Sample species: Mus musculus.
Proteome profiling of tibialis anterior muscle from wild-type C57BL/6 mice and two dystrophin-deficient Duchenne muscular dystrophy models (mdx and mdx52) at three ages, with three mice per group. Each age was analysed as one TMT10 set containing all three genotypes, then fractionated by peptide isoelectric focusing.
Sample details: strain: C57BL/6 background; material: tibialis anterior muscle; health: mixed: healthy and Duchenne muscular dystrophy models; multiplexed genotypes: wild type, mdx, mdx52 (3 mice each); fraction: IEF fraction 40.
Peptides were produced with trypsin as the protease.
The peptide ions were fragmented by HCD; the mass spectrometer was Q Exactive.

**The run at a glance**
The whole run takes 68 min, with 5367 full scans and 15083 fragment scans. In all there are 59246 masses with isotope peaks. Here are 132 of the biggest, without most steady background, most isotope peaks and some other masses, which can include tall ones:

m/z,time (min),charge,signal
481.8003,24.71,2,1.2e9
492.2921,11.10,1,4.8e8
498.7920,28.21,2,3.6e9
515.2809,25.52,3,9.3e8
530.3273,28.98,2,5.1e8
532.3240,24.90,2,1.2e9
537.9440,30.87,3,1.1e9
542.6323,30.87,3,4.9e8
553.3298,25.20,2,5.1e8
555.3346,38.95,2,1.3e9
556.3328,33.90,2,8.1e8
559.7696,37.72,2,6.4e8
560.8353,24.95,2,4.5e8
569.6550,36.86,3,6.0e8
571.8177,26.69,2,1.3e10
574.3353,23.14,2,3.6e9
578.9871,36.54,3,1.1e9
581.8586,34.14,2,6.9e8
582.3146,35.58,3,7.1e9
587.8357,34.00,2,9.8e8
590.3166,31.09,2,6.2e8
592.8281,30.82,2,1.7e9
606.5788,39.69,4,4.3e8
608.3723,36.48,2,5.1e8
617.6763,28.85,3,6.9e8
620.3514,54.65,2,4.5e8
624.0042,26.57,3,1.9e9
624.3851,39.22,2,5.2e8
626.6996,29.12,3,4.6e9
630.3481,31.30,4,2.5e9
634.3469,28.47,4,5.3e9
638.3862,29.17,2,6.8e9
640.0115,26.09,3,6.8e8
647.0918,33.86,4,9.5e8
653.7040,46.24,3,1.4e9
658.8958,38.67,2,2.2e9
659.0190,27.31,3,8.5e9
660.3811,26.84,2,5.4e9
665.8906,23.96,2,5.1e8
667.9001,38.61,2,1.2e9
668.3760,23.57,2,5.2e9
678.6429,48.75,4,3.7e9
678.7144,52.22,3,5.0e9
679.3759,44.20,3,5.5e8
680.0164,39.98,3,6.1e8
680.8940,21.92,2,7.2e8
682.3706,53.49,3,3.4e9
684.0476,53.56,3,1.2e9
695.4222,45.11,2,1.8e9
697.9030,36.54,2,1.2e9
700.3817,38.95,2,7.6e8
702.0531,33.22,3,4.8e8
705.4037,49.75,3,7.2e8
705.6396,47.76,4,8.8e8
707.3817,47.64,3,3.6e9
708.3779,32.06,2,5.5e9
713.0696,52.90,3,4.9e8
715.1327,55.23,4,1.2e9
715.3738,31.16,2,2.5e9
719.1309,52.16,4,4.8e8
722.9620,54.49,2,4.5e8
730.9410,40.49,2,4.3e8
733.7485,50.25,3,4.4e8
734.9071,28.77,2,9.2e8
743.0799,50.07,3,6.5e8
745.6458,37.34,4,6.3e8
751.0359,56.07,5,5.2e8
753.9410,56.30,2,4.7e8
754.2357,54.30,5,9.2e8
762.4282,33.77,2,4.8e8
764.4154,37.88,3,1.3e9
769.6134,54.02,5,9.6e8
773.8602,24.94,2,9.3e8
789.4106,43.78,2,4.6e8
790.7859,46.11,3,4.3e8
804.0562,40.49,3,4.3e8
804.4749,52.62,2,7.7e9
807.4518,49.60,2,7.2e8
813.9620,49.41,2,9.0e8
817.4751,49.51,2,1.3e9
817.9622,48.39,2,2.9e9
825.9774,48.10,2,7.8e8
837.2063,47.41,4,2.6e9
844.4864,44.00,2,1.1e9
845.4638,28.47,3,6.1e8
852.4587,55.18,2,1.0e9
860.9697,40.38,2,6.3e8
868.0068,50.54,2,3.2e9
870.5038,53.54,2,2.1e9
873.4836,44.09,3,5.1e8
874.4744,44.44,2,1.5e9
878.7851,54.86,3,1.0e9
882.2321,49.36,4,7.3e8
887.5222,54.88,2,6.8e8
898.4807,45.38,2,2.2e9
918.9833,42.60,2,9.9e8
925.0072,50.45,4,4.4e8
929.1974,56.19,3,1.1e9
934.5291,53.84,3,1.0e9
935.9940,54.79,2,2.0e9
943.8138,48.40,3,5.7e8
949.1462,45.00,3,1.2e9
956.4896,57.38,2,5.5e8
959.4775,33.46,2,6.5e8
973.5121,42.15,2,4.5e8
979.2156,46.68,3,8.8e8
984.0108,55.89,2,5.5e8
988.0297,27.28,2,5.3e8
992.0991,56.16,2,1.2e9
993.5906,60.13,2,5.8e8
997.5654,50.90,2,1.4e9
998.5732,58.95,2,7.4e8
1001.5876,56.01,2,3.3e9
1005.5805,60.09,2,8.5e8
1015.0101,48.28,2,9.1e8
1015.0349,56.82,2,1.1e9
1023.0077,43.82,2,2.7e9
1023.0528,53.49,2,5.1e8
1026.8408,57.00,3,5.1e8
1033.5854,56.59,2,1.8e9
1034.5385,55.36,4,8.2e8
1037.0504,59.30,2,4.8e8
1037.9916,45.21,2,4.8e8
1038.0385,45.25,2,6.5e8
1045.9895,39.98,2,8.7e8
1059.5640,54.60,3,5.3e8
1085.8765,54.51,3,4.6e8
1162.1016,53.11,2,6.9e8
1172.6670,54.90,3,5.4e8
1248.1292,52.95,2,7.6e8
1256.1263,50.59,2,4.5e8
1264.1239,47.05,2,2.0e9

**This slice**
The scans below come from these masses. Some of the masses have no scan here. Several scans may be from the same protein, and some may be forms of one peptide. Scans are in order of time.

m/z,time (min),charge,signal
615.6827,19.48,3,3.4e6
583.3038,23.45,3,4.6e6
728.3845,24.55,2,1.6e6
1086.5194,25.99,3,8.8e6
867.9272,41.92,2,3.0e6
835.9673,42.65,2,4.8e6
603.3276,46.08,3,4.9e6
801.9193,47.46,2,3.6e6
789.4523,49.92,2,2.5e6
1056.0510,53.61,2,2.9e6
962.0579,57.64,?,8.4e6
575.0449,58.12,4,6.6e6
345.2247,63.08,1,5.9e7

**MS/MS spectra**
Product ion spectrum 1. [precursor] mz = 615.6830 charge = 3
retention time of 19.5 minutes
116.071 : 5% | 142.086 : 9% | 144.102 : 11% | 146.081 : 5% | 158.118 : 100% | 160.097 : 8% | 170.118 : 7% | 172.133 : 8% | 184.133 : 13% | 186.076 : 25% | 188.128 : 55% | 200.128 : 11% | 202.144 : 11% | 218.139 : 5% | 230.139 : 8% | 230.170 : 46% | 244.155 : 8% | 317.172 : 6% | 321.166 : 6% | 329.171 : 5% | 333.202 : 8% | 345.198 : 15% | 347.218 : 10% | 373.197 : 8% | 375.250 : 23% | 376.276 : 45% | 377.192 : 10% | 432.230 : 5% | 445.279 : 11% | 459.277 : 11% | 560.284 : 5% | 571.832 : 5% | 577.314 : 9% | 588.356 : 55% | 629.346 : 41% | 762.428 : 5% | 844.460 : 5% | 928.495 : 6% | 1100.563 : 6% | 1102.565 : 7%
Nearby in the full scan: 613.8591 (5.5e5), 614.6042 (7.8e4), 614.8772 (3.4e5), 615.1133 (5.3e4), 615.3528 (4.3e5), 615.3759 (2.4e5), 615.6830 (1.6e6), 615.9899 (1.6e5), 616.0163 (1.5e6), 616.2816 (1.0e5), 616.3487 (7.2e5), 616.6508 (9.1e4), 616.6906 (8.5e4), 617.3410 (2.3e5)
ID: [+229.1629]-DSQK[+229.1629]PQDPDK[+229.1629] [almost certain]
From: Cap-specific mRNA (nucleoside-2'-O-)-methyltransferase 1 (Cmtr1, Q9DBC3)
Fragment annotation: 230.17 [intact tag], 345.20 [b1], 376.28 [y1], 432.23 [b2], 459.28 [b4++], 560.28 [b3], 571.83 [b6++], 588.36 [y3], 629.35 [b7++], 928.50 [y6]

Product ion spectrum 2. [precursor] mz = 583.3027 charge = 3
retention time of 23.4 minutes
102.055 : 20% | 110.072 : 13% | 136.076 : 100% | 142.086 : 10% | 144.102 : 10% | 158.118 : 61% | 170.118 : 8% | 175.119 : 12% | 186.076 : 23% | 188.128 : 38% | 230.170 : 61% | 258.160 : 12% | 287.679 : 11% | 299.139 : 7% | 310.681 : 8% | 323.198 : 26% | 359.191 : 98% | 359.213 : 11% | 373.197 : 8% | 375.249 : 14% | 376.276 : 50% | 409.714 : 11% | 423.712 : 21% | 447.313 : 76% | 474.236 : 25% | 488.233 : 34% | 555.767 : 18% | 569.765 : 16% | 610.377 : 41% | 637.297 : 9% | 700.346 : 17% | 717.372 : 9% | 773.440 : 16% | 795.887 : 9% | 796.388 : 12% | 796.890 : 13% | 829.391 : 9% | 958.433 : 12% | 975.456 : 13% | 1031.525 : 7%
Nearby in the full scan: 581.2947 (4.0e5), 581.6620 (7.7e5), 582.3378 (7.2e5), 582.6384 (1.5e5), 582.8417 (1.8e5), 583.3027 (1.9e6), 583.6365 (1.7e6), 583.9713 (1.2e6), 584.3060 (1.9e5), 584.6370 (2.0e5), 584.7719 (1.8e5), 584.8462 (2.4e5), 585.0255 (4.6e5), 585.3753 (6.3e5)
ID: [+229.1629]-ERSDEEYYAK[+229.1629] [almost certain]
From: Transforming growth factor beta-2 proprotein (Tgfb2, P27090)
Fragment annotation: 102.06 [immonium E], 136.08 [immonium Y], 230.17 [intact tag], 258.16 [b2++], 359.19 [b4++], 359.21 [b1], 376.28 [y1], 423.71 [b5++], 447.31 [y2], 488.23 [b6++], 569.77 [b7++], 610.38 [y3], 700.35 [b4-NH3], 717.37 [b4], 773.44 [y4], 829.39 [b5-NH3], 958.43 [b6-NH3], 975.46 [b6], 1031.53 [y6]

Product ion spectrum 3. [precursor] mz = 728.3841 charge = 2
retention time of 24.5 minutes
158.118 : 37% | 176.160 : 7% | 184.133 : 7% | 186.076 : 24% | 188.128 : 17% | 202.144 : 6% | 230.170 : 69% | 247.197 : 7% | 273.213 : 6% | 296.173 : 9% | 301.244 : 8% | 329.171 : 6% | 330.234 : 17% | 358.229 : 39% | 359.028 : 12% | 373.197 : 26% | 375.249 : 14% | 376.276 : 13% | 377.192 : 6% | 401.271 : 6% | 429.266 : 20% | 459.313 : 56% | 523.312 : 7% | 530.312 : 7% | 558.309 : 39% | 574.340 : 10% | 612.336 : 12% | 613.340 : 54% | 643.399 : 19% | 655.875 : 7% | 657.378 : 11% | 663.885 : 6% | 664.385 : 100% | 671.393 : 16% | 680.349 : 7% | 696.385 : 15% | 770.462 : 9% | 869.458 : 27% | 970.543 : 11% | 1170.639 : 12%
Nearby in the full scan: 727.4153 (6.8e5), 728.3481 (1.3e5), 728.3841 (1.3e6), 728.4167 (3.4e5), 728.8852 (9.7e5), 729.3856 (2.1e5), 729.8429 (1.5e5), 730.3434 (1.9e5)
ID: [+229.1629]-QAEIM[+15.9949]DM[+15.9949]K[+229.1629] [almost certain]
From: Charged multivesicular body protein 2a (Chmp2a, Q9DB34)
Fragment annotation: 230.17 [intact tag], 330.23 [a1], 358.23 [b1], 376.28 [y1], 401.27 [a2], 429.27 [b2], 459.31 [y2-CH4SO], 523.31 [y2], 530.31 [a3], 558.31 [b3], 574.34 [y3-CH4SO], 643.40 [a4], 671.39 [b4], 696.39 [precursor-CH4SO++], 869.46 [b6-CH4SO]

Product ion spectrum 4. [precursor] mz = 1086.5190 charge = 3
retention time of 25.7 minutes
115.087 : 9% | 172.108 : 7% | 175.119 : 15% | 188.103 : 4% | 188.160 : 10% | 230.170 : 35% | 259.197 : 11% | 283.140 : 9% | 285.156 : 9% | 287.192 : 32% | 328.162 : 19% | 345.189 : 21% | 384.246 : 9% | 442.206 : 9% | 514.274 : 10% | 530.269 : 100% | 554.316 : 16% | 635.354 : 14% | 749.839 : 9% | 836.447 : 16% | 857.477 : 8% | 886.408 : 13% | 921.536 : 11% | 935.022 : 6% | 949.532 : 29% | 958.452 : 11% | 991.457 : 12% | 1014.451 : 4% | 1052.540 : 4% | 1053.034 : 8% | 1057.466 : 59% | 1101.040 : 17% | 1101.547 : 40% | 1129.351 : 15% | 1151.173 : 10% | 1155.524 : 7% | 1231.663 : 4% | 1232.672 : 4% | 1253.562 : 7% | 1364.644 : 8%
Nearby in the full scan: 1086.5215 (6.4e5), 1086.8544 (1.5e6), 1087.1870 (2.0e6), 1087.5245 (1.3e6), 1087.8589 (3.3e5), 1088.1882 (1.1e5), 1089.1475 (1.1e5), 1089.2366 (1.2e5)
ID: [+229.1629]-GPP[+15.9949]GPQGLPGQP[+15.9949]GTAGEP[+15.9949]GRDGNPGSDGQP[+15.9949]GR [less likely]; else [+229.1629]-GPP[+15.9949]GPQGLP[+15.9949]GQPGTAGEP[+15.9949]GRDGNPGSDGQP[+15.9949]GR [less likely]
From: Collagen alpha-1(III) chain (Col3a1, P08121), if the peptide is right
Fragment annotation for the leading candidate: 175.12 [y1], 230.17 [intact tag], 259.20 [a1], 283.14 [GPQ internal], 287.19 [b1], 328.16 [y3-NH3], 345.19 [y3], 384.25 [b2], 442.21 [P[+15.9949]GRD internal], 530.27 [y5], 554.32 [b4], 749.84 [y15++], 836.45 [b7], 886.41 [y9], 921.54 [a8], 949.53 [b8], 1057.47 [y11], 1101.04 [b21++], 1101.55 [b21++ isotope], 1231.66 [b11], 1232.67 [b11 isotope], 1364.64 [b27++]

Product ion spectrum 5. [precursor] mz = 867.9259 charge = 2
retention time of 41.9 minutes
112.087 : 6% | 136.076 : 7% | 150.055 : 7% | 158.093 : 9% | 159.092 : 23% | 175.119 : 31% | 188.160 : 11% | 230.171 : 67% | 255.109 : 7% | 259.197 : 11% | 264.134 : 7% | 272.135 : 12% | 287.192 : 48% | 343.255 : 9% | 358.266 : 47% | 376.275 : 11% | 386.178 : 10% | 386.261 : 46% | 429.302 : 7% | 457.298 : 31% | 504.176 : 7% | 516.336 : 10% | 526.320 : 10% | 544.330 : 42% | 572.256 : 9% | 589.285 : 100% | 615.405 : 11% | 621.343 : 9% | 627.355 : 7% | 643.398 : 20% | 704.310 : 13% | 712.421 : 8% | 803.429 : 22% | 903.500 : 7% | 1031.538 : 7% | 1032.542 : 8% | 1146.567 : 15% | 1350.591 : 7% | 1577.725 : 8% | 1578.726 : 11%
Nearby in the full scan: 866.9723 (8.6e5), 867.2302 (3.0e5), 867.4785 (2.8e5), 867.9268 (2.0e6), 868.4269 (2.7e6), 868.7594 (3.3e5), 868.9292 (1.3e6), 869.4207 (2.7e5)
ID: [+229.1629]-GVASVC[+57.0215]VEDWNNR [almost certain]
From: Immunoglobulin heavy constant mu (Ighm, P01872)
Fragment annotation: 112.09 [immonium R-NH3], 158.09 [y1-NH3], 159.09 [immonium W], 175.12 [y1], 230.17 [intact tag], 259.20 [a1], 272.14 [y2-NH3], 287.19 [b1], 358.27 [a2], 386.18 [y3-NH3], 386.26 [b2], 429.30 [a3], 457.30 [b3], 504.18 [C[+57.0215]VED internal], 516.34 [a4], 526.32 [b4-H2O], 544.33 [b4], 572.26 [y4-NH3], 589.29 [y4], 615.41 [a5], 643.40 [b5], 704.31 [y5], 803.43 [b6], 1031.54 [b8], 1032.54 [b8 isotope], 1146.57 [b9]

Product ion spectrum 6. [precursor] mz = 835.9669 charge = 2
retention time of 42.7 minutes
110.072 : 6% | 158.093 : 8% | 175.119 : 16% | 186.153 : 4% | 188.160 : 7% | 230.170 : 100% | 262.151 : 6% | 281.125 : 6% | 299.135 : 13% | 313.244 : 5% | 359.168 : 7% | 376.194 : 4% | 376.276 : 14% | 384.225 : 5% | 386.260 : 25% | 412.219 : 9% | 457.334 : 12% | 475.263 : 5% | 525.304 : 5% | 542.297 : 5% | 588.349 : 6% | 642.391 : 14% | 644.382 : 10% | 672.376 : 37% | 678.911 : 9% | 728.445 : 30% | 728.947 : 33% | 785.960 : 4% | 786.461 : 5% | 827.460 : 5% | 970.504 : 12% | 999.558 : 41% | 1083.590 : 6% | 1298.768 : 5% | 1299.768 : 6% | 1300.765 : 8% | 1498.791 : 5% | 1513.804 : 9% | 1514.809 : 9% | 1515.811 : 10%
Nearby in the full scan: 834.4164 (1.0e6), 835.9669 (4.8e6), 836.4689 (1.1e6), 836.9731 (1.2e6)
ID: [+229.1629]-DVK[+100.0160]PSNILVNSR [highly likely]
From: Dual specificity mitogen-activated protein kinase kinase 2 (Map2k2, Q63932) (or a close relative)
Fragment annotation: 158.09 [y1-NH3], 175.12 [y1], 230.17 [intact tag], 262.15 [y2], 281.13 [PSN-H2O internal], 299.14 [PSN internal], 359.17 [y3-NH3], 376.19 [y3], 412.22 [PSNI internal], 475.26 [y4], 525.30 [PSNIL internal], 542.30 [b7++], 588.35 [y5], 644.38 [a3], 672.38 [b3], 827.46 [precursor-NH3++], 970.50 [b6], 999.56 [y9], 1083.59 [b7]

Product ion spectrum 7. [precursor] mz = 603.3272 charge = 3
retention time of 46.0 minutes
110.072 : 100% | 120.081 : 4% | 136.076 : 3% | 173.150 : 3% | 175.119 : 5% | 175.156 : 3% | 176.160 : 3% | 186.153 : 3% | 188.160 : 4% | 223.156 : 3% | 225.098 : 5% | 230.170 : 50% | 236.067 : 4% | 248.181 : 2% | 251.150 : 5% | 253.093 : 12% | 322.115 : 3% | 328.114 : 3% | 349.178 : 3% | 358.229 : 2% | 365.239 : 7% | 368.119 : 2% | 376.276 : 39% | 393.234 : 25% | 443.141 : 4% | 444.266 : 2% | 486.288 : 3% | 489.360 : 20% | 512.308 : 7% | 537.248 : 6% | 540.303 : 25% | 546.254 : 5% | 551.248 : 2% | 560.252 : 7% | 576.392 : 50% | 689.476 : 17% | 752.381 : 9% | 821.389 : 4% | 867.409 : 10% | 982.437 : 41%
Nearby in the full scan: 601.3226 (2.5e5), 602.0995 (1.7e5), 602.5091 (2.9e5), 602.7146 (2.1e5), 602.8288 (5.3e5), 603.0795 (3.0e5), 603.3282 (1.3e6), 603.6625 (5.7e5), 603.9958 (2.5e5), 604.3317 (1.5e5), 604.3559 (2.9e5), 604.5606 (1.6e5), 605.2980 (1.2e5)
ID: [+229.1629]-YFPDDDHLSLK[+229.1629] [almost certain]
From: CWF19-like protein 2 (Cwf19l2, Q8BG79)
Fragment annotation: 110.07 [immonium H], 120.08 [immonium F], 136.08 [immonium Y], 223.16 [HL-CO internal], 225.10 [DH-CO internal], 230.17 [intact tag], 251.15 [HL internal], 253.09 [DH internal], 328.11 [PDD internal], 365.24 [a1], 368.12 [DDH internal], 376.28 [y1], 393.23 [b1], 443.14 [PDDD internal], 489.36 [y2], 512.31 [a2], 540.30 [b2], 551.25 [b7-H2O++], 560.25 [b7++], 576.39 [y3], 689.48 [y4], 752.38 [b4], 867.41 [b5], 982.44 [b6]

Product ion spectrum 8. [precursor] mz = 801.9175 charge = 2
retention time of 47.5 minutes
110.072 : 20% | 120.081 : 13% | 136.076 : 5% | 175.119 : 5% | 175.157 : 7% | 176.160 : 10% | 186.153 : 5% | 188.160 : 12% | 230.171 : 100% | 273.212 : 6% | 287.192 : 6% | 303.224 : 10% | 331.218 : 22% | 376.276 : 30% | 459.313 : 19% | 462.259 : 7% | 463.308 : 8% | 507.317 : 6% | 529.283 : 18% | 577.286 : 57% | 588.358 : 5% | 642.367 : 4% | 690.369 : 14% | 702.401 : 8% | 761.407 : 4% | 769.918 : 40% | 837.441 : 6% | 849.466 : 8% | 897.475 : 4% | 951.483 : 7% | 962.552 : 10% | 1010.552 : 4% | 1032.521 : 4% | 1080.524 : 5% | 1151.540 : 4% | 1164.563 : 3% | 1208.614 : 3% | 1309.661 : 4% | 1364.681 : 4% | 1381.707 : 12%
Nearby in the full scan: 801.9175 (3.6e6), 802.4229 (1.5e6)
ID: [+229.1629]-TMDIFNEM[+15.9949]K[+229.1629] [almost certain]
From: Reticulon-4 (Rtn4, Q99P72)
Fragment annotation: 120.08 [immonium F], 230.17 [intact tag], 303.22 [a1], 331.22 [b1], 376.28 [y1], 459.31 [y2-CH4SO], 462.26 [b2], 577.29 [b3], 588.36 [y3-CH4SO], 690.37 [b4], 702.40 [y4-CH4SO], 769.92 [precursor-CH4SO++], 837.44 [b5], 849.47 [y5-CH4SO], 951.48 [b6], 962.55 [y6-CH4SO], 1080.52 [b7], 1208.61 [y8-CH4SO]

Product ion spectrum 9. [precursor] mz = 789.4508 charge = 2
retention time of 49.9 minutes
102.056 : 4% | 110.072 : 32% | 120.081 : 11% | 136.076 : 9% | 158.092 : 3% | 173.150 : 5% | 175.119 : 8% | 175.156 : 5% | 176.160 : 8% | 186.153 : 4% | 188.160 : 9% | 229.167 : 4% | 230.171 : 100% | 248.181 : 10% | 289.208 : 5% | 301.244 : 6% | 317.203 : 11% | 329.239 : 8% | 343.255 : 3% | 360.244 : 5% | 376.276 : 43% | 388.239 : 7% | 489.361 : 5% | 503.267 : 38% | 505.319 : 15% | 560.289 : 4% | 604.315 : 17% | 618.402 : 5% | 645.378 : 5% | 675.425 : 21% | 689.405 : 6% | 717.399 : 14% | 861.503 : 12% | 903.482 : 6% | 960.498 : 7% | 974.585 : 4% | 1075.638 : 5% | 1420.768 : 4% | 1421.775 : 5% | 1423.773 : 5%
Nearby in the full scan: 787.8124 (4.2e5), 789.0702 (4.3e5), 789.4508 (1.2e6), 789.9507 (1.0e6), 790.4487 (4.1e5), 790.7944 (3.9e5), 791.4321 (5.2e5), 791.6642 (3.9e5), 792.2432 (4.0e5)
ID: [+229.1629]-SADTLWGIQ[+0.9840]K[+229.1629] [almost certain]
From: L-lactate dehydrogenase A chain (Ldha, P06151)
Fragment annotation: 230.17 [intact tag], 289.21 [a1], 317.20 [b1], 360.24 [a2], 376.28 [y1], 388.24 [b2], 503.27 [b3], 505.32 [y2], 604.32 [b4], 618.40 [y3], 675.43 [y4], 689.41 [a5], 717.40 [b5], 861.50 [y5], 903.48 [b6], 960.50 [b7], 974.59 [y6], 1075.64 [y7]

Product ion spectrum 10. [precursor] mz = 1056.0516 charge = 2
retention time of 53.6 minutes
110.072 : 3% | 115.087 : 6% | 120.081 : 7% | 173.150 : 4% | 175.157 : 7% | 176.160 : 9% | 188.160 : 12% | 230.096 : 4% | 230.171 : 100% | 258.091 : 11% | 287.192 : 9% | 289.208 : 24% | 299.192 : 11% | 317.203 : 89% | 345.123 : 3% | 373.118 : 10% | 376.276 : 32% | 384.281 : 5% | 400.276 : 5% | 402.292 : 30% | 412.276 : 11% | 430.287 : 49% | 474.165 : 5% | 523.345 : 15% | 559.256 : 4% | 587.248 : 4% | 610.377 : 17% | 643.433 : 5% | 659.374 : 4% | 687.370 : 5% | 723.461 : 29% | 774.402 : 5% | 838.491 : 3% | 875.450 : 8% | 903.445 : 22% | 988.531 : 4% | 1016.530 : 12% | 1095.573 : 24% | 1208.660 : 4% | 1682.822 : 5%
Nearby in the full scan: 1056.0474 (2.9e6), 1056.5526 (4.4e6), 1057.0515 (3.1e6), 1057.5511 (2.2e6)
ID: [+229.1629]-SLPC[+57.0215]SELPC[+57.0215]DLSFK[+229.1629] [almost certain]
From: Reticulon-4 (Rtn4, Q99P72)
Fragment annotation: 120.08 [immonium F], 230.10 [PC[+57.0215]-CO internal], 230.17 [intact tag], 258.09 [PC[+57.0215] internal], 289.21 [a1], 317.20 [b1], 345.12 [PC[+57.0215]S internal], 373.12 [PC[+57.0215]D internal], 376.28 [y1], 402.29 [a2], 412.28 [b2-H2O], 430.29 [b2], 474.17 [PC[+57.0215]SE internal], 523.35 [y2], 587.25 [PC[+57.0215]SEL internal], 610.38 [y3], 659.37 [a4], 687.37 [b4], 723.46 [y4], 774.40 [b5], 838.49 [y5], 875.45 [a6], 903.45 [b6], 988.53 [a7], 1016.53 [b7], 1095.57 [y7], 1208.66 [y8]

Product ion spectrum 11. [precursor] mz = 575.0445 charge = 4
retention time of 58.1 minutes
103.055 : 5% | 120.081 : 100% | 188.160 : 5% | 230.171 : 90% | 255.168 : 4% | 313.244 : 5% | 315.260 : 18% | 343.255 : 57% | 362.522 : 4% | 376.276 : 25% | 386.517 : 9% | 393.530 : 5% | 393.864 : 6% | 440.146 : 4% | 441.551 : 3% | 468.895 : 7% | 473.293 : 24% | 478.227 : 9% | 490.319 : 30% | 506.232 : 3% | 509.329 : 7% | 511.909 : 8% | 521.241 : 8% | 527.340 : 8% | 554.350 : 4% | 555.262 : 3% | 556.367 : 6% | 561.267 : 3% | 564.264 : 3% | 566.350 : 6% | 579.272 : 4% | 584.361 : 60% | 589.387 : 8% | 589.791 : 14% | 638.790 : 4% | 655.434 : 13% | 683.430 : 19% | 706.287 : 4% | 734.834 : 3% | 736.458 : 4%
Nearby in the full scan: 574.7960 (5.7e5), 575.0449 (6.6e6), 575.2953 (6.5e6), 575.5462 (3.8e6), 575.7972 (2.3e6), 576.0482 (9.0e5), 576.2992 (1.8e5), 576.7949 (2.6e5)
ID: [+229.1629]-LPSGVFSSDFQEFVNK[+229.1629] and a calcium ion in place of two protons (+37.947 Da), position not fixed by the fragments [highly likely]
From: Dual specificity mitogen-activated protein kinase kinase 2 (Map2k2, Q63932)
Fragment annotation: 120.08 [immonium F], 230.17 [intact tag], 315.26 [a1], 343.26 [b1], 376.28 [y1], 473.29 [y2-NH3], 490.32 [y2], 509.33 [b3-H2O], 527.34 [b3], 556.37 [a4], 566.35 [b4-H2O], 584.36 [b4], 589.39 [y3], 589.79 [y7++], 638.79 [y8-NH3++], 655.43 [a5], 683.43 [b5], 736.46 [y4]

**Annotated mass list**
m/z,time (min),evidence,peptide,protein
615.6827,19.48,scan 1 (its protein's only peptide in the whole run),[+229.1629]-DSQK[+229.1629]PQDPDK[+229.1629],Cmtr1 (rests on one peptide)
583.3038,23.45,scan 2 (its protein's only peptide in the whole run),[+229.1629]-ERSDEEYYAK[+229.1629],Tgfb2 (rests on one peptide)
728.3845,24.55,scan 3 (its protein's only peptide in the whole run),[+229.1629]-QAEIM[+15.9949]DM[+15.9949]K[+229.1629],Chmp2a (rests on one peptide)
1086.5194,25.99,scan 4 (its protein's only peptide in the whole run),[+229.1629]-GPP[+15.9949]GPQGLPGQP[+15.9949]GTAGEP[+15.9949]GRDGNPGSDGQP[+15.9949]GR (only a guess),"Col3a1, if the peptide is right (rests on one peptide)"
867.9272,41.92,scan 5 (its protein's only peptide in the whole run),[+229.1629]-GVASVC[+57.0215]VEDWNNR,Ighm (rests on one peptide)
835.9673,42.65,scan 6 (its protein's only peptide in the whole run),[+229.1629]-DVK[+100.0160]PSNILVNSR,Map2k2 (or a close relative) (rests on one peptide)
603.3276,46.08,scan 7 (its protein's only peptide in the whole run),[+229.1629]-YFPDDDHLSLK[+229.1629],Cwf19l2 (rests on one peptide)
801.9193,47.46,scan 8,[+229.1629]-TMDIFNEM[+15.9949]K[+229.1629],Rtn4
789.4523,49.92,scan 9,[+229.1629]-SADTLWGIQ[+0.9840]K[+229.1629],Ldha
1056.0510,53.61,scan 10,[+229.1629]-SLPC[+57.0215]SELPC[+57.0215]DLSFK[+229.1629],Rtn4
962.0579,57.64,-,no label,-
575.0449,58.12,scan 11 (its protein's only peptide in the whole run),"[+229.1629]-LPSGVFSSDFQEFVNK[+229.1629] plus a calcium ion in place of two protons (+37.947 Da), site not determined",Map2k2 (rests on one peptide)
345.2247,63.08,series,"likely a PEG-type polymer or detergent, one of a series with steps of C2H4O",-

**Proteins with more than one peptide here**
- Scans 6 and 11: 2 peptides of Dual specificity mitogen-activated protein kinase kinase 2 (Map2k2, Q63932). These scans cover residues 194-205 and 334-349 of its 401 residues. 1 of the peptides could also come from a close relative.
- Scans 8 and 10: 2 peptides of Reticulon-4 (Rtn4, Q99P72). These scans cover residues 348-356 and 881-894 of its 1162 residues.